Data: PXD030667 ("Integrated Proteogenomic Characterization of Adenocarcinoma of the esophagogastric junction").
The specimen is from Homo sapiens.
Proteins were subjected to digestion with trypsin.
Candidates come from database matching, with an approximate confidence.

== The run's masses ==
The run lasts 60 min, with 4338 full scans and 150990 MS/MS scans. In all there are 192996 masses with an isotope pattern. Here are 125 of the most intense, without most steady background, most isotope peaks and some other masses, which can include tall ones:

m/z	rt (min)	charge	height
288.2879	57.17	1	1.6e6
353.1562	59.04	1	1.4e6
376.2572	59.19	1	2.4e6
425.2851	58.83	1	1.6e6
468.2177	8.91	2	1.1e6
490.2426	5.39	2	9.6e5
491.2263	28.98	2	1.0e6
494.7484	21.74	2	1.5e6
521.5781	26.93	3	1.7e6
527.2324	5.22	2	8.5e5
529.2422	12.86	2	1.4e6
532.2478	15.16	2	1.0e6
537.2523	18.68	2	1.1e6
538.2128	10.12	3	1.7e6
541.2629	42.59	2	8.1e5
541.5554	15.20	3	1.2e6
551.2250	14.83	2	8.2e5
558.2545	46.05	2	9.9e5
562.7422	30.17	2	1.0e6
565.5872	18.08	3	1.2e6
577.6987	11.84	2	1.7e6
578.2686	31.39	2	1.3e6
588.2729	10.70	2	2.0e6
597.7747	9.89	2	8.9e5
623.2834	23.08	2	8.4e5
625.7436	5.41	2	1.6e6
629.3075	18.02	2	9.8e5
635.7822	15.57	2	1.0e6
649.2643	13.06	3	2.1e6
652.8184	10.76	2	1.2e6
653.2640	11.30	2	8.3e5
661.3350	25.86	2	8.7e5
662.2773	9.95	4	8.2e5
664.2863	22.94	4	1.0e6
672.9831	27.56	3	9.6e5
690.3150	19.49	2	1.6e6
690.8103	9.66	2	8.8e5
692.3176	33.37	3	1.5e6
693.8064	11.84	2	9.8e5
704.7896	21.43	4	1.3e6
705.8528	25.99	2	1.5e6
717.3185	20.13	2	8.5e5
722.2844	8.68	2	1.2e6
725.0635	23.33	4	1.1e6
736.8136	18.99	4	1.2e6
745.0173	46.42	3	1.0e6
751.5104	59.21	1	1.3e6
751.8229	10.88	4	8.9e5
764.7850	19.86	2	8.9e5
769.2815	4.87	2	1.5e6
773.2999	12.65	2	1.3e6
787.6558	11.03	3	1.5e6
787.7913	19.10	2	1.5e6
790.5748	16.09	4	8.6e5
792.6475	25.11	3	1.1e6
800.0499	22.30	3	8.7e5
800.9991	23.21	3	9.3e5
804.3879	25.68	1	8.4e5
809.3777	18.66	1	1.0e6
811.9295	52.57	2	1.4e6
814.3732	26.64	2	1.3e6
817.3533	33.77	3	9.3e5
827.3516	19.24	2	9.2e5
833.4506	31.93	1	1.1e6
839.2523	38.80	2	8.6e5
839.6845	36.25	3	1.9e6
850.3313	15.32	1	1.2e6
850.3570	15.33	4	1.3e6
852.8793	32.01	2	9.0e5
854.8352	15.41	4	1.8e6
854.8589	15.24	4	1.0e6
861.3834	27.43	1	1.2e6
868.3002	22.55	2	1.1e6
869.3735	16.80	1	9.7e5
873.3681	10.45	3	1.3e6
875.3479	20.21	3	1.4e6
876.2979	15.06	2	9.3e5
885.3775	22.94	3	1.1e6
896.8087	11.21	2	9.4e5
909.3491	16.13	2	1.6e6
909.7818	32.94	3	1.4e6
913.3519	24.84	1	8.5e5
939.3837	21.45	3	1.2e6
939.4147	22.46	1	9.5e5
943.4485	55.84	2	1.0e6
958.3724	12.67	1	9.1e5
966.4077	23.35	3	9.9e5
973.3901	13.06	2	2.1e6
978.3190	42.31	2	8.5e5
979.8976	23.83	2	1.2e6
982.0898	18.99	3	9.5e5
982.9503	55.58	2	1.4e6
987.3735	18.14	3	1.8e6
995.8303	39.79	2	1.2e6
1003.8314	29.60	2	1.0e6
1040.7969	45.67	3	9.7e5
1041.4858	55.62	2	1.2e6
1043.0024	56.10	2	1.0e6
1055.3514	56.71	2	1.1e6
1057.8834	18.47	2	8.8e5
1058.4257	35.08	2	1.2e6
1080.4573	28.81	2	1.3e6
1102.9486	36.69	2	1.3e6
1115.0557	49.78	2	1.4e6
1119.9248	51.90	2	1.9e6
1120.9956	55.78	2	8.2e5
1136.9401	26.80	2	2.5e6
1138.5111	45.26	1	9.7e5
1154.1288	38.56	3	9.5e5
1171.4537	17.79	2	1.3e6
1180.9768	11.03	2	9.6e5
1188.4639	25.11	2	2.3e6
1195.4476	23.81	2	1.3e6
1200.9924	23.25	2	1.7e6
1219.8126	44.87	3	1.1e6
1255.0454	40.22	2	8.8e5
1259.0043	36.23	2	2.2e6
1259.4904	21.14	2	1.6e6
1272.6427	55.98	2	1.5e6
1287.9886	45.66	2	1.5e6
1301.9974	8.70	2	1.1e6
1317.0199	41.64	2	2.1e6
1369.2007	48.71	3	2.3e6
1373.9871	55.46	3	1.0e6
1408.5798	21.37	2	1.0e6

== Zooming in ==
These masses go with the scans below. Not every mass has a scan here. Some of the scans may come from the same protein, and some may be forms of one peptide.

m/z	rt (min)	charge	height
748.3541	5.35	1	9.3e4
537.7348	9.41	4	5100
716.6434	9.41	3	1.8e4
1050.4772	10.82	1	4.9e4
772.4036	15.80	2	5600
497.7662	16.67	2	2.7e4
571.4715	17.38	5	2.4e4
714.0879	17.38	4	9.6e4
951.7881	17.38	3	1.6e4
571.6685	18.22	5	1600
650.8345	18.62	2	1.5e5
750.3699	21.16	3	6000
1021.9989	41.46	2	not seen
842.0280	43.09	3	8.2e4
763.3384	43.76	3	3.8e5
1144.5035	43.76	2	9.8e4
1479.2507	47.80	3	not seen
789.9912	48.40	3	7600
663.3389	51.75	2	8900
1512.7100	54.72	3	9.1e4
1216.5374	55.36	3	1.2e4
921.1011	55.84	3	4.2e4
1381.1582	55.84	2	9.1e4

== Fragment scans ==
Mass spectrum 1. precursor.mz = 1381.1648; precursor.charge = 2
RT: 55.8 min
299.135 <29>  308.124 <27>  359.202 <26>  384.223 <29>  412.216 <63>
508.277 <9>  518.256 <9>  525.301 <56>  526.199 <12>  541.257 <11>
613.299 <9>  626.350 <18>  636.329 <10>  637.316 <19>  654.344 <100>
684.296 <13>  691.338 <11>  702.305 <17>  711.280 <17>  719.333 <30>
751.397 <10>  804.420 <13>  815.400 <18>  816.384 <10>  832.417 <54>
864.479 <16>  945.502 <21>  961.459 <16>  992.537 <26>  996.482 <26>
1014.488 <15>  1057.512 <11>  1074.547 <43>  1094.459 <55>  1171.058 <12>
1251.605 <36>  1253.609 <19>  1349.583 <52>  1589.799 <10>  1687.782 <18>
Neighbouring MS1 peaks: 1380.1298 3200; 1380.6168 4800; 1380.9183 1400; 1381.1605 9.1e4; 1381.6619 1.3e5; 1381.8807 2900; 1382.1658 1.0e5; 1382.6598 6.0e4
Assignment: SGYIPSNILEPLQPGTPGTQGQS[Phospho]PSR - strong
Peak annotations:
359.20 y3
526.20 y4
711.28 y6
1094.46 y10
1349.58 y13
1687.78 y16
1171.06 y22++
308.12 b3
518.26 b5
719.33 b7
832.42 b8
945.50 b9
1074.55 b10
613.30 y6-H3PO4
996.48 y10-H3PO4
1251.61 y13-H3PO4
1589.80 y16-H3PO4
702.31 b7-NH3
815.40 b8-NH3
1057.51 b10-NH3
691.34 a7
804.42 a8
299.14 internal PSN
412.22 internal IPSN
525.30 internal PSNIL
654.34 internal PSNILE

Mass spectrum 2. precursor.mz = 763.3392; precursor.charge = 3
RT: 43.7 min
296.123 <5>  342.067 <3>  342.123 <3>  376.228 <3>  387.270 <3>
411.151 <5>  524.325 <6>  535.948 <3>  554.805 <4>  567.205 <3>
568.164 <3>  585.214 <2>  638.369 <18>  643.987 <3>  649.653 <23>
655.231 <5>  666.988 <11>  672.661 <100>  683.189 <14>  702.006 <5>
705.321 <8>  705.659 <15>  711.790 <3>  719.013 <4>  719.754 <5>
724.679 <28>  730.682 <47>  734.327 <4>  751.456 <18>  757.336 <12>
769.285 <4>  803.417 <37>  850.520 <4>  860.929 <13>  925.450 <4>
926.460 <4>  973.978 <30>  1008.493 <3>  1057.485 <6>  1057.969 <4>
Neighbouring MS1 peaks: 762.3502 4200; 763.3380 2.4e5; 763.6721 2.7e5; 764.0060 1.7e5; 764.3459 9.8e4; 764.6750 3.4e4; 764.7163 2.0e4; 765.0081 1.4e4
Assignment: SSS[Phospho]PEDPERDEEVLNHVLR - strong
Peak annotations:
387.27 y3
524.33 y4
638.37 y5
751.46 y6
376.23 y6++
850.52 y7
554.81 y9++
803.42 y13++
860.93 y14++
925.45 y15++
973.98 y16++
649.65 y16+++
1057.49 y17++
705.32 y17+++
734.33 y18+++
342.07 b3
568.16 b5
683.19 b6
655.23 b11++
719.75 b12++
769.29 b13++
1008.49 y17-H3PO4++
585.21 b6-H3PO4
730.68 precursor-H3PO4+++
757.34 precursor-H2O+++
705.66 y17+++ isotope

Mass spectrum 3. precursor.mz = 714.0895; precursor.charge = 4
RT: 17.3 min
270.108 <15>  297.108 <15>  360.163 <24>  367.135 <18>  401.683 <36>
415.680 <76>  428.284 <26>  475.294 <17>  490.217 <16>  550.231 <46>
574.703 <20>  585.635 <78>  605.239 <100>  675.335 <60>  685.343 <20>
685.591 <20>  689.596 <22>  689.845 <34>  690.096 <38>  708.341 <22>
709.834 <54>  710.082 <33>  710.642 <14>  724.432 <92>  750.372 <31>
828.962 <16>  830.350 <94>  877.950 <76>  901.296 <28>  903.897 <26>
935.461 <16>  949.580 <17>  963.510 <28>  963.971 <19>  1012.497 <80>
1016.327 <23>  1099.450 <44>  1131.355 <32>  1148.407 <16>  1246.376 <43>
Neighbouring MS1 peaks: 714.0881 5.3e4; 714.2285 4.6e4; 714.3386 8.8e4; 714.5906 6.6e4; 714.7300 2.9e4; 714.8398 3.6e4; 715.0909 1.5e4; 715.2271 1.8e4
Assignment: THNHDPQPGDPNSRPSS[Phospho]PKPAQPALK - weak / THNHDPQPGDPNS[Phospho]RPSSPKPAQPALK - very weak / THNHDPQPGDPNSRPS[Phospho]SPKPAQPALK - very weak
Localization is not certain.
Peak annotations (first sequence):
428.28 y4
724.43 y7
949.58 y9
475.29 y9++
877.95 y16++
585.64 y16+++
935.46 y17++
963.97 y18++
1012.50 y19++
675.34 y19+++
750.37 y21+++
490.22 b4
605.24 b5
830.35 b7
415.68 b7++
1099.45 b10
550.23 b10++
710.64 b19+++
828.96 y16-H3PO4++
963.51 y19-H3PO4++
903.90 b17-H3PO4++
689.60 precursor-H3PO4++++
709.83 precursor-NH3++++
270.11 internal PGD
367.14 internal NHD
689.85 precursor-H3PO4++++ isotope
690.10 precursor-H3PO4++++ 2nd isotope
710.08 precursor-NH3++++ isotope

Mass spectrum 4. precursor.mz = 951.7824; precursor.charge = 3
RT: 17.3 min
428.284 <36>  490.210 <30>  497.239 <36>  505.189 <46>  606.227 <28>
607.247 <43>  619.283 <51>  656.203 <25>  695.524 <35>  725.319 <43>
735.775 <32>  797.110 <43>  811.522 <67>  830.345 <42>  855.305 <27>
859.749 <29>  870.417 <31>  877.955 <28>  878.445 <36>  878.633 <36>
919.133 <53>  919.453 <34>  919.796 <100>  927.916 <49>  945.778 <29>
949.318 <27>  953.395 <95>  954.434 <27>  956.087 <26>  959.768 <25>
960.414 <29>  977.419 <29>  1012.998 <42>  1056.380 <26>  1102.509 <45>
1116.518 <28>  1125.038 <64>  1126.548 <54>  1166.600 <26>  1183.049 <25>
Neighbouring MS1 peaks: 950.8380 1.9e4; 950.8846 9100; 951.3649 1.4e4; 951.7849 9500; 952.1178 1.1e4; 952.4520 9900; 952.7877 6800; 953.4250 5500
Assignment: THNHDPQPGDPNSRPSS[Phospho]PKPAQPALK - very weak / THNHDPQPGDPNS[Phospho]RPSSPKPAQPALK - very weak / THNHDPQPGDPNSRPS[Phospho]SPKPAQPALK - very weak
Localization is not certain.
Peak annotations (first sequence):
428.28 y4
877.96 y16++
1125.04 y21++
490.21 b4
830.35 b7
1116.52 y21-NH3++
919.13 precursor-H3PO4+++
945.78 precursor-H2O+++

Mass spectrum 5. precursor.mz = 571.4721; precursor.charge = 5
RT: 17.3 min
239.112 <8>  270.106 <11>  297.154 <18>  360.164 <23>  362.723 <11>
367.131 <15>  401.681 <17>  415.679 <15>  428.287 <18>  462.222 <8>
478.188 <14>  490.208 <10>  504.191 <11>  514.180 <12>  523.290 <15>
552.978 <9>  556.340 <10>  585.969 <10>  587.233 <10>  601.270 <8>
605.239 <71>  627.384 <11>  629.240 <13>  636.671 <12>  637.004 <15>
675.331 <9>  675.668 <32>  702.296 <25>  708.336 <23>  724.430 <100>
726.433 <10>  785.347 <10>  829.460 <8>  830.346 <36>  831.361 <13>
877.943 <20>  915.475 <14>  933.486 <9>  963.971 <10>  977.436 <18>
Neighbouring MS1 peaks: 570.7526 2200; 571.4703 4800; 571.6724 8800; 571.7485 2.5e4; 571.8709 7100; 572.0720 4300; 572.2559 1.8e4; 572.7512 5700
Assignment: THNHDPQPGDPNSRPSS[Phospho]PKPAQPALK - weak / THNHDPQPGDPNSRPS[Phospho]SPKPAQPALK - very weak / THNHDPQPGDPNS[Phospho]RPSSPKPAQPALK - very weak
Localization is not certain.
Peak annotations (first sequence):
428.29 y4
556.34 y5
627.38 y6
724.43 y7
362.72 y7++
877.94 y16++
963.97 y18++
675.33 y19+++
239.11 b2
490.21 b4
605.24 b5
702.30 b6
830.35 b7
415.68 b7++
587.23 b5-H2O
270.11 internal PGD
297.15 internal PAQ
367.13 internal NHD
504.19 internal HNHD

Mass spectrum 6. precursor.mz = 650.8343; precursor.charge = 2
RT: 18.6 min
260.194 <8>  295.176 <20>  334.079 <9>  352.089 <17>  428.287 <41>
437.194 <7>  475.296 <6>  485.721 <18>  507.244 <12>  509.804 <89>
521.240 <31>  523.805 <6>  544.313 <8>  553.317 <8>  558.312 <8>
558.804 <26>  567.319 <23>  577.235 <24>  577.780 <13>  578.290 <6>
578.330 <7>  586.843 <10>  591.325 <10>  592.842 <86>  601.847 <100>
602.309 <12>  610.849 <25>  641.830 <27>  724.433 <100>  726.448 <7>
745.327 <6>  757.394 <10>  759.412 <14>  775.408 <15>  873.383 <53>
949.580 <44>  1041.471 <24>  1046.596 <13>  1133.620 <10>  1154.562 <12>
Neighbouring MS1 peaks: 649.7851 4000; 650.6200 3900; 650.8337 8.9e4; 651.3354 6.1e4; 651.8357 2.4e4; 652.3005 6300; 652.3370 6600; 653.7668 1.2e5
Assignment: PSS[Phospho]PKPAQPALK - very strong
Peak annotations:
260.19 y2
428.29 y4
724.43 y7
949.58 y9
475.30 y9++
602.31 y11++
352.09 b3
577.24 b5
745.33 b7
873.38 b8
437.19 b8++
485.72 b9++
1041.47 b10
521.24 b10++
1154.56 b11
577.78 b11++
509.80 y10-H3PO4++
553.32 y11-H3PO4++
334.08 b3-H2O
775.41 b8-H3PO4
601.85 precursor-H3PO4++
641.83 precursor-H2O++
578.33 internal PAQPAL

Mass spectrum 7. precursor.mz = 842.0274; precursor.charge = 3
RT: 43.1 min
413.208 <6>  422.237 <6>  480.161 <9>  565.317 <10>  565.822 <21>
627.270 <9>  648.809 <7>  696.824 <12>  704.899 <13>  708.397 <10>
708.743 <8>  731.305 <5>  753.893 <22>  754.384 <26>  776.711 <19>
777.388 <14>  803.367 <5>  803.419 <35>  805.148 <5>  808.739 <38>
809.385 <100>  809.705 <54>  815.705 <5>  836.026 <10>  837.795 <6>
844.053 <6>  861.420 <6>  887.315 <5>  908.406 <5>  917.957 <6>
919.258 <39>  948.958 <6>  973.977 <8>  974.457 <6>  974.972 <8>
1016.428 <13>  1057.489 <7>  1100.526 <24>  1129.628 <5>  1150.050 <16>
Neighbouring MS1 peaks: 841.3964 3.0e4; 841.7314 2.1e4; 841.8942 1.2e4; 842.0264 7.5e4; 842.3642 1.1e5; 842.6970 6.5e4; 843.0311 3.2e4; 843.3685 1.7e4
Assignment: RS[Phospho]SS[Phospho]PEDPERDEEVLNHVLR - weak / RSS[Phospho]S[Phospho]PEDPERDEEVLNHVLR - weak / RS[Phospho]S[Phospho]SPEDPERDEEVLNHVLR - very weak
Localization is not certain.
Peak annotations (first sequence):
803.42 y13++
973.98 y16++
1057.49 y17++
919.26 b7
708.74 b11++
837.80 b13++
887.32 b14++
480.16 b4-H3PO4
809.39 precursor-H3PO4+++
836.03 precursor-H2O+++
627.27 internal PERDE

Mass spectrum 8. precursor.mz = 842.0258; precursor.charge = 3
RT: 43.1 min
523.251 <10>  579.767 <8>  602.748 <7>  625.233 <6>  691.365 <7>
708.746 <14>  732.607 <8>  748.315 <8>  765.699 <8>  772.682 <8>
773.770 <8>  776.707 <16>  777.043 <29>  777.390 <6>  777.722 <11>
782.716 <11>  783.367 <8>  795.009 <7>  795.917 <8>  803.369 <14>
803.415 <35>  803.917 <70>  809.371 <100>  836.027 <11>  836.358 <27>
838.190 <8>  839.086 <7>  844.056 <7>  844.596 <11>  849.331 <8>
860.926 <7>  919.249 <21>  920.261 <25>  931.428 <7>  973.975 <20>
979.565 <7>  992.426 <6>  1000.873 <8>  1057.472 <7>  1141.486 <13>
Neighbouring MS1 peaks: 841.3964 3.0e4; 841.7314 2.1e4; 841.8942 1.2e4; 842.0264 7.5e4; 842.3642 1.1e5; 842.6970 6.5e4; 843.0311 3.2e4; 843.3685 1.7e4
Assignment: RSS[Phospho]S[Phospho]PEDPERDEEVLNHVLR - weak / RS[Phospho]SS[Phospho]PEDPERDEEVLNHVLR - weak
Localization is not certain.
Peak annotations (first sequence):
979.57 y8
803.42 y13++
860.93 y14++
973.98 y16++
1057.47 y17++
919.25 b7
708.75 b11++
1000.87 b16++
809.37 precursor-H3PO4+++
836.03 precursor-H2O+++
836.36 precursor-NH3+++

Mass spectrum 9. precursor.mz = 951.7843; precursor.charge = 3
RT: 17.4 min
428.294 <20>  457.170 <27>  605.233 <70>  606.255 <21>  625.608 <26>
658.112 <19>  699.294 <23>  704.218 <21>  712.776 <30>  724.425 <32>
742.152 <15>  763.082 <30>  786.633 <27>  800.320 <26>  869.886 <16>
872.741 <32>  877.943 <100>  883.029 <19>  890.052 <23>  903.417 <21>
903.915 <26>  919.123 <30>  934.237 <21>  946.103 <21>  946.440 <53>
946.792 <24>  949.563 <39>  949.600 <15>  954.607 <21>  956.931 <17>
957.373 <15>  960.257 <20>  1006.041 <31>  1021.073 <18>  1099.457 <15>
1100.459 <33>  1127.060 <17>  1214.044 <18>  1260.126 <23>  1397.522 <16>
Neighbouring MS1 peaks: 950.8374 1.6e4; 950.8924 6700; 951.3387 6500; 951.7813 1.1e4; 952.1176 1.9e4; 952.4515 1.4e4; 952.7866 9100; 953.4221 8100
Assignment: THNHDPQPGDPNSRPSS[Phospho]PKPAQPALK - very weak / THNHDPQPGDPNSRPS[Phospho]SPKPAQPALK - very weak / THNHDPQPGDPNS[Phospho]RPSSPKPAQPALK - very weak
Localization is not certain.
Peak annotations (first sequence):
428.29 y4
724.43 y7
949.60 y9
877.94 y16++
605.23 b5
1099.46 b10
699.29 b13++
903.92 b17-H3PO4++
919.12 precursor-H3PO4+++
946.10 precursor-NH3+++
946.44 precursor-NH3+++ isotope

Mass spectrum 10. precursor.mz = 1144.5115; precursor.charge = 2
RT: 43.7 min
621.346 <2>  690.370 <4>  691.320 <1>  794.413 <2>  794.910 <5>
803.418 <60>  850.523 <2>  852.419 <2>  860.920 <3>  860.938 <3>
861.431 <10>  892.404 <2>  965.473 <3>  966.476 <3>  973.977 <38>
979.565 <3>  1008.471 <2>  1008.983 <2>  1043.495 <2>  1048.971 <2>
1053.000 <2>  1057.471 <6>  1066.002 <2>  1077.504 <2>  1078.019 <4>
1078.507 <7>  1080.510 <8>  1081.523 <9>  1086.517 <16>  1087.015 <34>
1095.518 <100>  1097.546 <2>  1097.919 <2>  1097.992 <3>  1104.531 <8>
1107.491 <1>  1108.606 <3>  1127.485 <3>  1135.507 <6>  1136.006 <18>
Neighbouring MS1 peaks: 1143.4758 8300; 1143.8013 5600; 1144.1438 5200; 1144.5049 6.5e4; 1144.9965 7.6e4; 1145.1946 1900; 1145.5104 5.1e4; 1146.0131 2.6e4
Same neutral mass as scan 2, at another charge and at about the same time. Shared peaks include scan 2's y7, y13++, y14++ and y16++.
Assignment: SSS[Phospho]PEDPERDEEVLNHVLR - moderate / S[Phospho]SSPEDPERDEEVLNHVLR - very weak
Localization is not certain.
Peak annotations (first sequence):
850.52 y7
979.57 y8
1108.61 y9
690.37 y11++
803.42 y13++
860.94 y14++
973.98 y16++
621.35 y5-NH3
794.41 y13-H2O++
794.91 y13-NH3++
852.42 y14-NH3++
965.47 y16-NH3++
1048.97 y17-NH3++
1008.47 b18-H3PO4++
1095.52 precursor-H3PO4++
1135.51 precursor-H2O++
1136.01 precursor-NH3++

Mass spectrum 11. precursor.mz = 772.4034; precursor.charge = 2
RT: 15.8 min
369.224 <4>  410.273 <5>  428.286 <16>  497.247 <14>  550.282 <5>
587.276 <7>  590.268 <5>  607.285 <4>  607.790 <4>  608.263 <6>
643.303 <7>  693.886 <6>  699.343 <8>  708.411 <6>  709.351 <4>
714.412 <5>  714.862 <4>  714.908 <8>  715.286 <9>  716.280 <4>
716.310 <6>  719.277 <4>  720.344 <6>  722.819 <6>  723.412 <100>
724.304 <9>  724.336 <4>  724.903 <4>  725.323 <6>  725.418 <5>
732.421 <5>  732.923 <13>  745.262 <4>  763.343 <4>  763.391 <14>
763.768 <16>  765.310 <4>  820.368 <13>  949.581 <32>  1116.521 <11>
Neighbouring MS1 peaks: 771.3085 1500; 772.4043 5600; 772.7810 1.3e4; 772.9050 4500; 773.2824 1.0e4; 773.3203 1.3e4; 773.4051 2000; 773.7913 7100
Assignment: SRPSS[Phospho]PKPAQPALK - weak / SRPS[Phospho]SPKPAQPALK - very weak
Localization is not certain.
Peak annotations (first sequence):
428.29 y4
949.58 y9
820.37 b7
1116.52 b10
607.29 b11++
699.34 b13++
410.27 y4-H2O
550.28 y10-NH3++
497.25 b5-H3PO4
723.41 precursor-H3PO4++
763.39 precursor-H2O++
607.79 b11++ isotope

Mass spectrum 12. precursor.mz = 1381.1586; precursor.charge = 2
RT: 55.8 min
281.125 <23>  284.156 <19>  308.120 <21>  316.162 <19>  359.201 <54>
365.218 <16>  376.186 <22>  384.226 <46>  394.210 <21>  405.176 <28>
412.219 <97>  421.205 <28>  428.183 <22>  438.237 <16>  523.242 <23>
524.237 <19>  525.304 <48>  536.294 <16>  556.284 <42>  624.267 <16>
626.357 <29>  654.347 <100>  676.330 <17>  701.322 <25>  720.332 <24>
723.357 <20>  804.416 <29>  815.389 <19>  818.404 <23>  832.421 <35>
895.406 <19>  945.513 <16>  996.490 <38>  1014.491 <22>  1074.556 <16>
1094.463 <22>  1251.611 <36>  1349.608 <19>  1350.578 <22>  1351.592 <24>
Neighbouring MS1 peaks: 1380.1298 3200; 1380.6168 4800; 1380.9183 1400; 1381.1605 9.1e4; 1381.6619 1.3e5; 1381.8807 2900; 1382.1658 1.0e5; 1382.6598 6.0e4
Same precursor as scan 1 and at about the same time. The peaks in common include scan 1's b3, b8, b9, b10, y3, y10 and y13.
Assignment: SGYIPSNILEPLQPGTPGTQGQS[Phospho]PSR - strong
Peak annotations:
359.20 y3
1094.46 y10
1349.61 y13
308.12 b3
421.21 b4
832.42 b8
945.51 b9
1074.56 b10
556.28 y5-H3PO4
996.49 y10-H3PO4
1251.61 y13-H3PO4
701.32 b7-H2O
815.39 b8-NH3
412.22 internal IPSN
525.30 internal PSNIL
654.35 internal PSNILE

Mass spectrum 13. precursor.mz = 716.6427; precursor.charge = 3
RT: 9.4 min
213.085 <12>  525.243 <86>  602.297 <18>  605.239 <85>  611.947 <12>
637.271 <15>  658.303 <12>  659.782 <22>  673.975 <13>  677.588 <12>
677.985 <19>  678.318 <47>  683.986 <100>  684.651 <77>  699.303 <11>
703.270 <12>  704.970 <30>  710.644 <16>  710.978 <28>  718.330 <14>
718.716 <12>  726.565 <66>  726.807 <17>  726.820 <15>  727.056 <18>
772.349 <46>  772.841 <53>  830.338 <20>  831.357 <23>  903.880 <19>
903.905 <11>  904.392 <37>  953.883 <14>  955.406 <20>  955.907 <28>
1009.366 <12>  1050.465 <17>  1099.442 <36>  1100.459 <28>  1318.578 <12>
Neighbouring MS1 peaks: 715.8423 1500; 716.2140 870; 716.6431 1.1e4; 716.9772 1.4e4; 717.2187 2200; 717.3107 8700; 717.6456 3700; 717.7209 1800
Assignment: THNHDPQPGDPNSRPSS[Phospho]PK - weak / THNHDPQPGDPNSRPS[Phospho]SPK - very weak / THNHDPQPGDPNS[Phospho]RPSSPK - very weak
Localization is not certain.
Peak annotations (first sequence):
525.24 y9++
1318.58 y12
659.78 y12++
772.35 y14++
955.41 y17++
637.27 y17+++
605.24 b5
830.34 b7
1099.44 b10
699.30 b13++
903.91 b17-H3PO4++
683.99 precursor-H3PO4+++
710.64 precursor-H2O+++
710.98 precursor-NH3+++
213.09 internal DP
955.91 y17++ isotope

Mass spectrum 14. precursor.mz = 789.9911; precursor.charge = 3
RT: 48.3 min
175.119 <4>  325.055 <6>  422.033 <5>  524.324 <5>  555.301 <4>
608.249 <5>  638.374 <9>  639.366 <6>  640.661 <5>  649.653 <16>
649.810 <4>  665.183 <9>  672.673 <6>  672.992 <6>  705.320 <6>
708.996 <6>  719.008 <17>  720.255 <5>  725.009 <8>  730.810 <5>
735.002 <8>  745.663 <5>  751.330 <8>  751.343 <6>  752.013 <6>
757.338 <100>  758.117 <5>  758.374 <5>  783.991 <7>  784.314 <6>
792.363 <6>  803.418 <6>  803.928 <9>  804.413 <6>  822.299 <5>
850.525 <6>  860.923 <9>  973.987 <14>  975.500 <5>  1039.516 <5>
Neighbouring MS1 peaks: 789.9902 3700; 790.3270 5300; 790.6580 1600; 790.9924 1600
Relative to scan 2, the neutral mass is about 79.96 Da heavier. The peaks in common include scan 2's y4, y5, y7, y13++, y14++, y16++, y16+++ and y17+++. Moved by the same mass: that scan's b3 to 422.03.
Assignment: S[Phospho]SS[Phospho]PEDPERDEEVLNHVLR - weak / SS[Phospho]S[Phospho]PEDPERDEEVLNHVLR - very weak / S[Phospho]S[Phospho]SPEDPERDEEVLNHVLR - very weak
Localization is not certain.
Peak annotations (first sequence):
175.12 y1
524.32 y4
638.37 y5
850.53 y7
803.42 y13++
860.92 y14++
973.99 y16++
649.65 y16+++
705.32 y17+++
422.03 b3
665.18 b6-H3PO4
757.34 precursor-H3PO4+++
783.99 precursor-H2O+++
784.31 precursor-NH3+++

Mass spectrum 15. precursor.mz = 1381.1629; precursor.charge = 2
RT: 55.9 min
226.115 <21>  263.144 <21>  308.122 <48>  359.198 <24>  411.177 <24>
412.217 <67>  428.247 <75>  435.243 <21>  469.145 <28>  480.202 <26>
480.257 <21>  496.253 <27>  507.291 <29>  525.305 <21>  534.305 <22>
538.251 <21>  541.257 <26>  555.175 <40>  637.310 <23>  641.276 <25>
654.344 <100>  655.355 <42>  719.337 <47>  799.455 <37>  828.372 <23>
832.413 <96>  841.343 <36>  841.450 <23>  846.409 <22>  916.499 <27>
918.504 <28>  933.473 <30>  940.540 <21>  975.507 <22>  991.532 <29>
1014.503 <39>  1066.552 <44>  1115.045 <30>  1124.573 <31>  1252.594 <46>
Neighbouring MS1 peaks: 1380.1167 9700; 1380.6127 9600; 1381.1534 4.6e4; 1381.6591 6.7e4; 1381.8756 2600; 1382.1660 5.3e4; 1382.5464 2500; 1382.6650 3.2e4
The same precursor as scan 1 and at about the same time. A modification may sit on another residue here, which would move the fragments between the two sites. The peaks in common include scan 1's b3, b7, b8 and y3.
Assignment: SGYIPSNILEPLQPGT[Phospho]PGTQGQSPSR - weak / SGYIPSNILEPLQPGTPGTQGQS[Phospho]PSR - very weak
Localization is not certain.
Peak annotations (first sequence):
359.20 y3
1014.50 y10
308.12 b3
719.34 b7
832.41 b8

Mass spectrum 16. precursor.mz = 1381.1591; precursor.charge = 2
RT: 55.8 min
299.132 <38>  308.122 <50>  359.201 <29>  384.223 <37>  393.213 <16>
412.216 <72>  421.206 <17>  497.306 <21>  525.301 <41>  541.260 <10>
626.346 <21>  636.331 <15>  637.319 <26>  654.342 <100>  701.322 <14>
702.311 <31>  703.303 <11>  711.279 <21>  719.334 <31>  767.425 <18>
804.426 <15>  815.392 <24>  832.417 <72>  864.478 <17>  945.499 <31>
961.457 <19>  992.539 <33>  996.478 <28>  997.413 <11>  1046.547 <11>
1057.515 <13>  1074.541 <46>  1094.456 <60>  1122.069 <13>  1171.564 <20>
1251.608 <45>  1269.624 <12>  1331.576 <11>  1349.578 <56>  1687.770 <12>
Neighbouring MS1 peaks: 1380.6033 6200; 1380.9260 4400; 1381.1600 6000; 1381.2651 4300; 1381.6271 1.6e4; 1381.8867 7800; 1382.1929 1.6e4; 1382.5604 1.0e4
Same precursor as scan 12 and at about the same time. Recurring here: scan 12's b3, b4, b8, b9, b10, y3, y10 and y13.
Assignment: SGYIPSNILEPLQPGTPGTQGQS[Phospho]PSR - strong
Peak annotations:
359.20 y3
711.28 y6
997.41 y9
1094.46 y10
1349.58 y13
1687.77 y16
308.12 b3
421.21 b4
719.33 b7
832.42 b8
945.50 b9
1074.54 b10
996.48 y10-H3PO4
1251.61 y13-H3PO4
1331.58 y13-H2O
1122.07 y22-H3PO4++
701.32 b7-H2O
702.31 b7-NH3
815.39 b8-NH3
1057.52 b10-NH3
393.21 a4
804.43 a8
1046.55 a10
299.13 internal PSN
412.22 internal IPSN
525.30 internal PSNIL
654.34 internal PSNILE

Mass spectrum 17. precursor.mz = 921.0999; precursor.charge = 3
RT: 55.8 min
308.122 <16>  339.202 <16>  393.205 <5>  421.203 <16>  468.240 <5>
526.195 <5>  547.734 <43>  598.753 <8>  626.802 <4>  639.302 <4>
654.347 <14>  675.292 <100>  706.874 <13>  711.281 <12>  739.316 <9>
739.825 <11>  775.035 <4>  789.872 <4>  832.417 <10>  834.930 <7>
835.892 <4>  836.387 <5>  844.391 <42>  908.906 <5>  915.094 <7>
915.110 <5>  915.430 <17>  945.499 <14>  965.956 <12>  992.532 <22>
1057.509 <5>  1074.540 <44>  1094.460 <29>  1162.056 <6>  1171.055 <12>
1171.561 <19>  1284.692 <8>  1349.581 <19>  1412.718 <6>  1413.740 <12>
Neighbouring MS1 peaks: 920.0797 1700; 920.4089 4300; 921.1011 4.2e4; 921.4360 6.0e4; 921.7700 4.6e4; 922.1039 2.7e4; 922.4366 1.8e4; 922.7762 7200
Same neutral mass as scan 12, in a different charge state and at about the same time. Recurring here: scan 12's b3, b4, b8, b9, b10, y10 and y13.
Assignment: SGYIPSNILEPLQPGTPGTQGQS[Phospho]PSR - moderate / SGYIPSNILEPLQPGTPGTQGQSPS[Phospho]R - very weak
Localization is not certain.
Peak annotations (first sequence):
526.20 y4
711.28 y6
1094.46 y10
547.73 y10++
1349.58 y13
675.29 y13++
739.32 y14++
844.39 y16++
908.91 y17++
1171.06 y22++
308.12 b3
421.20 b4
832.42 b8
945.50 b9
1074.54 b10
1284.69 b12
1412.72 b13
835.89 y16-NH3++
1162.06 y22-H2O++
1057.51 b10-NH3
915.11 precursor-H2O+++
915.43 precursor-NH3+++
339.20 internal PLQ
468.24 internal EPLQ
654.35 internal PSNILE
836.39 y16-NH3++ isotope
1171.56 y22++ isotope

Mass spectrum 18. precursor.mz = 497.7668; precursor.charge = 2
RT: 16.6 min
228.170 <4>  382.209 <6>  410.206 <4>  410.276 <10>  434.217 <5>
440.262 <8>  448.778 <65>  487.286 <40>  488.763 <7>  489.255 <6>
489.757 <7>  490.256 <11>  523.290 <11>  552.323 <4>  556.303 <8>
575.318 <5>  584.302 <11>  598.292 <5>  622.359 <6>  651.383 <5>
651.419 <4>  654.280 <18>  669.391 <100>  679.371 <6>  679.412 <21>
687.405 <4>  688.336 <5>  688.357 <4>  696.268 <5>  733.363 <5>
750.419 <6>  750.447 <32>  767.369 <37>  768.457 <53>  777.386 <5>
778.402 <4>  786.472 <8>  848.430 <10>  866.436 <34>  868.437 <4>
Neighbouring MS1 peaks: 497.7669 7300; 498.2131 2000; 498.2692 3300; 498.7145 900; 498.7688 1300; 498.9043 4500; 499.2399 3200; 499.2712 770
Assignment: KVLS[Phospho]PTAAK - very strong
Peak annotations:
487.29 y5
654.28 y6
767.37 y7
866.44 y8
228.17 b2
777.39 b7
848.43 b8
556.30 y6-H3PO4
669.39 y7-H3PO4
768.46 y8-H3PO4
410.28 b4-H3PO4
688.34 b6-H2O
679.41 b7-H3PO4
750.45 b8-H3PO4
448.78 precursor-H3PO4++
488.76 precursor-H2O++
489.26 precursor-NH3++
489.76 precursor-NH3++ isotope

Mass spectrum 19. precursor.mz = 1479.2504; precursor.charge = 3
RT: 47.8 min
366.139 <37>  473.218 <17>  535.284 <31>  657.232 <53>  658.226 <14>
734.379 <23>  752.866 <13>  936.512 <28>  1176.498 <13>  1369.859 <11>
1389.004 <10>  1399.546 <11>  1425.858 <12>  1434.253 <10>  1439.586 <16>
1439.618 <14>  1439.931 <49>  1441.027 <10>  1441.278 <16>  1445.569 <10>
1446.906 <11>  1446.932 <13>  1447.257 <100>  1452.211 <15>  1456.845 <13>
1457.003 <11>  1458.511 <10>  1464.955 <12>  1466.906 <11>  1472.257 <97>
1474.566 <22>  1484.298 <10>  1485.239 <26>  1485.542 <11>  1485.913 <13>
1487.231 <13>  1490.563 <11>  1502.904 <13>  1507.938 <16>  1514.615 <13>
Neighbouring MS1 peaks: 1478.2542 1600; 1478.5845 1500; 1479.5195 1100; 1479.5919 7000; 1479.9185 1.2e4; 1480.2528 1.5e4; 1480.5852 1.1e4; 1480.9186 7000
Assignment: none found

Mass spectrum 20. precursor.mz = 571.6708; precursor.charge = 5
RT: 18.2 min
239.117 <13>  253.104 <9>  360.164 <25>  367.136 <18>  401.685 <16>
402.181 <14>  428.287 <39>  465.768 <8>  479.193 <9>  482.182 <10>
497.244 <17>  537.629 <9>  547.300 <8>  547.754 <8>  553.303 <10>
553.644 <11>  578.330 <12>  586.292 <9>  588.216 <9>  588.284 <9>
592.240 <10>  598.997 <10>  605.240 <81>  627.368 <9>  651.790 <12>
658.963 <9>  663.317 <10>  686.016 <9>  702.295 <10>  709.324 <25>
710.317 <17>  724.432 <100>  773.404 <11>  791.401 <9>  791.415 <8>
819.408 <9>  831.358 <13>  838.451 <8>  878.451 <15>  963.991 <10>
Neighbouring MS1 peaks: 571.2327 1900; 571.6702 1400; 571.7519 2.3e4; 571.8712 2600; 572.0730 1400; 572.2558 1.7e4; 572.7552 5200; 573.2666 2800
Assignment: THNHDPQPGDPN[Deamidated]SRPSS[Phospho]PKPAQPALK - weak / THNHDPQPGDPNSRPSS[Phospho]PKPAQPALK via the M+1 peak - very weak / THNHDPQPGDPNSRPS[Phospho]SPKPAQPALK via the M+1 peak - very weak / THNHDPQPGDPNS[Phospho]RPSSPKPAQPALK via the M+1 peak - very weak
Peak annotations (first sequence):
428.29 y4
724.43 y7
878.45 y16++
239.12 b2
605.24 b5
702.30 b6
963.99 y19-H3PO4++
588.22 b5-NH3
367.14 internal NHD
578.33 internal PAQPAL

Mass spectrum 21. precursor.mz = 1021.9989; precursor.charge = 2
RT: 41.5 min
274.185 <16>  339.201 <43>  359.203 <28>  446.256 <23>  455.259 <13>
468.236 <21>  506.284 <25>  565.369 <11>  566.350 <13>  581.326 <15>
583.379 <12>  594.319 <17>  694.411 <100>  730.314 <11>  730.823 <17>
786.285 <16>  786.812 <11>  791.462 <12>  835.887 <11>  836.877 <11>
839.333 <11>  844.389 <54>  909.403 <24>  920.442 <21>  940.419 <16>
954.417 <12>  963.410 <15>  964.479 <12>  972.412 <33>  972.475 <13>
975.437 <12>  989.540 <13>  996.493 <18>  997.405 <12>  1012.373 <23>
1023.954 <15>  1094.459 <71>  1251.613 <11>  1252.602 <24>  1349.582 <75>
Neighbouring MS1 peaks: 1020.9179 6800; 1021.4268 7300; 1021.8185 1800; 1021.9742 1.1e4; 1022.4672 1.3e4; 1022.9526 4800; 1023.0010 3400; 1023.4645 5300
Relative to scan 12, this peptide measures about 718.32 Da lighter. The peaks in common include that scan's y3, y10 and y13.
Assignment: ILEPLQPGTPGTQGQS[Phospho]PSR - strong
Peak annotations:
359.20 y3
839.33 y7
997.41 y9
1094.46 y10
1349.58 y13
844.39 y16++
566.35 b5
694.41 b6
791.46 b7
1251.61 y13-H3PO4
730.31 y14-H2O++
339.20 internal PLQ
594.32 internal PLQPGT

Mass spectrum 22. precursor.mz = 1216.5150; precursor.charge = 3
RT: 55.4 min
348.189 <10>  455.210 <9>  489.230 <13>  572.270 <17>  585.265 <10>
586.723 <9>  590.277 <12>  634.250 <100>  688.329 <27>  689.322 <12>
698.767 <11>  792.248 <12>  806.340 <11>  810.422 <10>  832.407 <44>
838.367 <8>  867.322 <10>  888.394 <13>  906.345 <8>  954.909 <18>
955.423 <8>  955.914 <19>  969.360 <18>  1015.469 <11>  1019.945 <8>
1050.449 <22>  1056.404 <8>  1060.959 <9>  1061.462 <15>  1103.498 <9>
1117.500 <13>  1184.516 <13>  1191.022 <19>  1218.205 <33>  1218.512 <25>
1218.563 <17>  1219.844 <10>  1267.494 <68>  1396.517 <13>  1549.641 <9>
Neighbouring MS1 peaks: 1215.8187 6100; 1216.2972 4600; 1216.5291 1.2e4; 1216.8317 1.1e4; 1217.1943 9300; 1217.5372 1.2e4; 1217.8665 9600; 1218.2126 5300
Assignment: LIPLDEEC[Carbamidomethyl]SM[Oxidation]DETPYVETLEPGGSGGS[Phospho]PDGAGGSK - weak
Peak annotations:
348.19 y4
688.33 y8
969.36 y11
1056.40 y12
1267.49 y15
634.25 y15++
1396.52 y16
698.77 y16++
810.42 b7
1549.64 b13
585.27 y15-H3PO4++
455.21 internal PLDE
489.23 internal PYVE

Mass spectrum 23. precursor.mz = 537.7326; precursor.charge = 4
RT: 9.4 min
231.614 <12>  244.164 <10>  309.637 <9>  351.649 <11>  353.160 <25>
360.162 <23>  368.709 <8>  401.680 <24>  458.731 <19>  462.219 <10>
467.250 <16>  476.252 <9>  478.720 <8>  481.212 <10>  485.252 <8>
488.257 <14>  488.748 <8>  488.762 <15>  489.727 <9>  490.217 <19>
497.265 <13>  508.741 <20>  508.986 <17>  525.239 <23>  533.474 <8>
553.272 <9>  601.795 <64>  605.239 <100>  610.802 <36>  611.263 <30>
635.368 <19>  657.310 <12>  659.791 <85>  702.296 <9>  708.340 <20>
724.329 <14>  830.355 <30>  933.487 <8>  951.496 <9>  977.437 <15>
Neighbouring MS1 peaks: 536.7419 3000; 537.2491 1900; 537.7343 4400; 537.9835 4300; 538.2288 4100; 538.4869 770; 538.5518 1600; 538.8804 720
Assignment: THNHDPQPGDPNSRPSS[Phospho]PK - moderate / THNHDPQPGDPNSRPS[Phospho]SPK - very weak / THNHDPQPGDPNS[Phospho]RPSSPK - very weak
Localization is not certain.
Peak annotations (first sequence):
244.16 y2
525.24 y9++
611.26 y11++
659.79 y12++
353.16 b3
490.22 b4
605.24 b5
702.30 b6
351.65 b6++
830.36 b7
497.27 y5-H3PO4
951.50 y9-H3PO4
476.25 y9-H3PO4++
610.80 y12-H3PO4++
462.22 a4
533.47 precursor-NH3++++

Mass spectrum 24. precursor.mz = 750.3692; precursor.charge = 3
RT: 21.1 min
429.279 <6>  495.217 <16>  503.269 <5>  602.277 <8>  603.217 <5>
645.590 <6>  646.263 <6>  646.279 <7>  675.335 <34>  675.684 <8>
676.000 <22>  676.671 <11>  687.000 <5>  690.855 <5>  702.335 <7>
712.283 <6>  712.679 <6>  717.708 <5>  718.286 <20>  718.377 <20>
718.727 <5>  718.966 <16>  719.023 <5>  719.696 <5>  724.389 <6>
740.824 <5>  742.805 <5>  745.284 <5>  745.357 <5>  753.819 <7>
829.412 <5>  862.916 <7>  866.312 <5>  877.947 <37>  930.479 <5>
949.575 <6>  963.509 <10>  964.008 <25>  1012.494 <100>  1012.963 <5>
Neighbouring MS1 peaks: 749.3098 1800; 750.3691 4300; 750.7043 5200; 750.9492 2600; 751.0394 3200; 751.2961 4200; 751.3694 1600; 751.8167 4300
Assignment: PQPGDPNSRPSS[Phospho]PKPAQPALK - weak / PQPGDPNS[Phospho]RPSSPKPAQPALK - very weak / PQPGDPNSRPS[Phospho]SPKPAQPALK - very weak
Localization is not certain.
Peak annotations (first sequence):
949.58 y9
829.41 y15++
877.95 y16++
1012.49 y19++
675.34 y19+++
495.22 b5
963.51 y19-H3PO4++
717.71 precursor-H3PO4+++

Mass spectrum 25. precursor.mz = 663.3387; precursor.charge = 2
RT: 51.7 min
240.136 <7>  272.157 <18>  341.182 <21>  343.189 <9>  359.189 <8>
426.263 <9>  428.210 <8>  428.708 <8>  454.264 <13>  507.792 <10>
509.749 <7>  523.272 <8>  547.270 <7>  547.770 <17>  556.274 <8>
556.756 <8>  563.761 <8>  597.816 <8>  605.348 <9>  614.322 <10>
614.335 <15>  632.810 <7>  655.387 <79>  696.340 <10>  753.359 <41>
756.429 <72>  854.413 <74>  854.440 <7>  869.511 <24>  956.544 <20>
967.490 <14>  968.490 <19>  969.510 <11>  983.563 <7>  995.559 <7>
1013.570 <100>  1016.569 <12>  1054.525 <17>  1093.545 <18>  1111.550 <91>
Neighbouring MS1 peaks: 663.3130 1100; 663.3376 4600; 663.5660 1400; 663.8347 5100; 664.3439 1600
Assignment: TLGSLTGS[Phospho]QLLR - very strong
Peak annotations:
696.34 y5
753.36 y6
854.41 y7
967.49 y8
1054.53 y9
1111.55 y10
556.27 y10++
272.16 b3
359.19 b4
655.39 y6-H3PO4
756.43 y7-H3PO4
869.51 y8-H3PO4
956.54 y9-H3PO4
1013.57 y10-H3PO4
547.27 y10-H2O++
341.18 b4-H2O
454.26 b5-H2O

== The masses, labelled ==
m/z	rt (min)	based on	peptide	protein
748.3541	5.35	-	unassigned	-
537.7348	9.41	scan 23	THNHDPQPGDPNSRPSS[Phospho]PK (site uncertain)	EPS8L3
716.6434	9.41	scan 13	THNHDPQPGDPNSRPSS[Phospho]PK (uncertain)	EPS8L3, if the peptide is right
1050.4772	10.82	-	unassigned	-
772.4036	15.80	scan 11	SRPSS[Phospho]PKPAQPALK (only a guess)	EPS8L3, if the peptide is right
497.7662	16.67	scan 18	KVLS[Phospho]PTAAK	PPP1R10
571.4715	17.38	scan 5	THNHDPQPGDPNSRPSS[Phospho]PKPAQPALK (site uncertain)	EPS8L3
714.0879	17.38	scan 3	THNHDPQPGDPNSRPSS[Phospho]PKPAQPALK (site uncertain)	EPS8L3
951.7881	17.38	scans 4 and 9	THNHDPQPGDPNSRPSS[Phospho]PKPAQPALK (only a guess)	EPS8L3, if the peptide is right
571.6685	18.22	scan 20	THNHDPQPGDPN[Deamidated]SRPSS[Phospho]PKPAQPALK (modification uncertain)	EPS8L3
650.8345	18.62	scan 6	PSS[Phospho]PKPAQPALK	EPS8L3
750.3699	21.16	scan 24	PQPGDPNSRPSS[Phospho]PKPAQPALK (only a guess)	EPS8L3, if the peptide is right
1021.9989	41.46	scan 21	ILEPLQPGTPGTQGQS[Phospho]PSR	EPS8L3
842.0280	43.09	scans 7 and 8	RSS[Phospho]S[Phospho]PEDPERDEEVLNHVLR (site uncertain)	EPS8L3
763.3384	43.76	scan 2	SSS[Phospho]PEDPERDEEVLNHVLR	EPS8L3
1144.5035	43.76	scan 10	SSS[Phospho]PEDPERDEEVLNHVLR (site uncertain)	EPS8L3
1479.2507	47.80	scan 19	unassigned	-
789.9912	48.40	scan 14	S[Phospho]SS[Phospho]PEDPERDEEVLNHVLR (site uncertain)	EPS8L3
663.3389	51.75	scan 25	TLGSLTGS[Phospho]QLLR	EPS8L3
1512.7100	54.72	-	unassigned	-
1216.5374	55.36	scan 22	LIPLDEEC[Carbamidomethyl]SM[Oxidation]DETPYVETLEPGGSGGS[Phospho]PDGAGGSK (uncertain)	PPP1R10, if the peptide is right
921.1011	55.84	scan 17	SGYIPSNILEPLQPGTPGTQGQS[Phospho]PSR (site uncertain)	EPS8L3
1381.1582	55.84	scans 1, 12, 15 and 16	SGYIPSNILEPLQPGTPGTQGQS[Phospho]PSR	EPS8L3

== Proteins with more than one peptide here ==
- Scans 1, 2, 3, 5, 6, 7, 8, 10, 12, 14, 16, 17, 20, 21, 23 and 25: 8 peptides of Epidermal growth factor receptor kinase substrate 8-like protein 3 (EPS8L3, Q8TE67). These scans cover residues 228-247, 429-454, 496-521 and 550-561 of its 593 residues. Scans 4, 9, 11, 13, 15 and 24 may belong here too.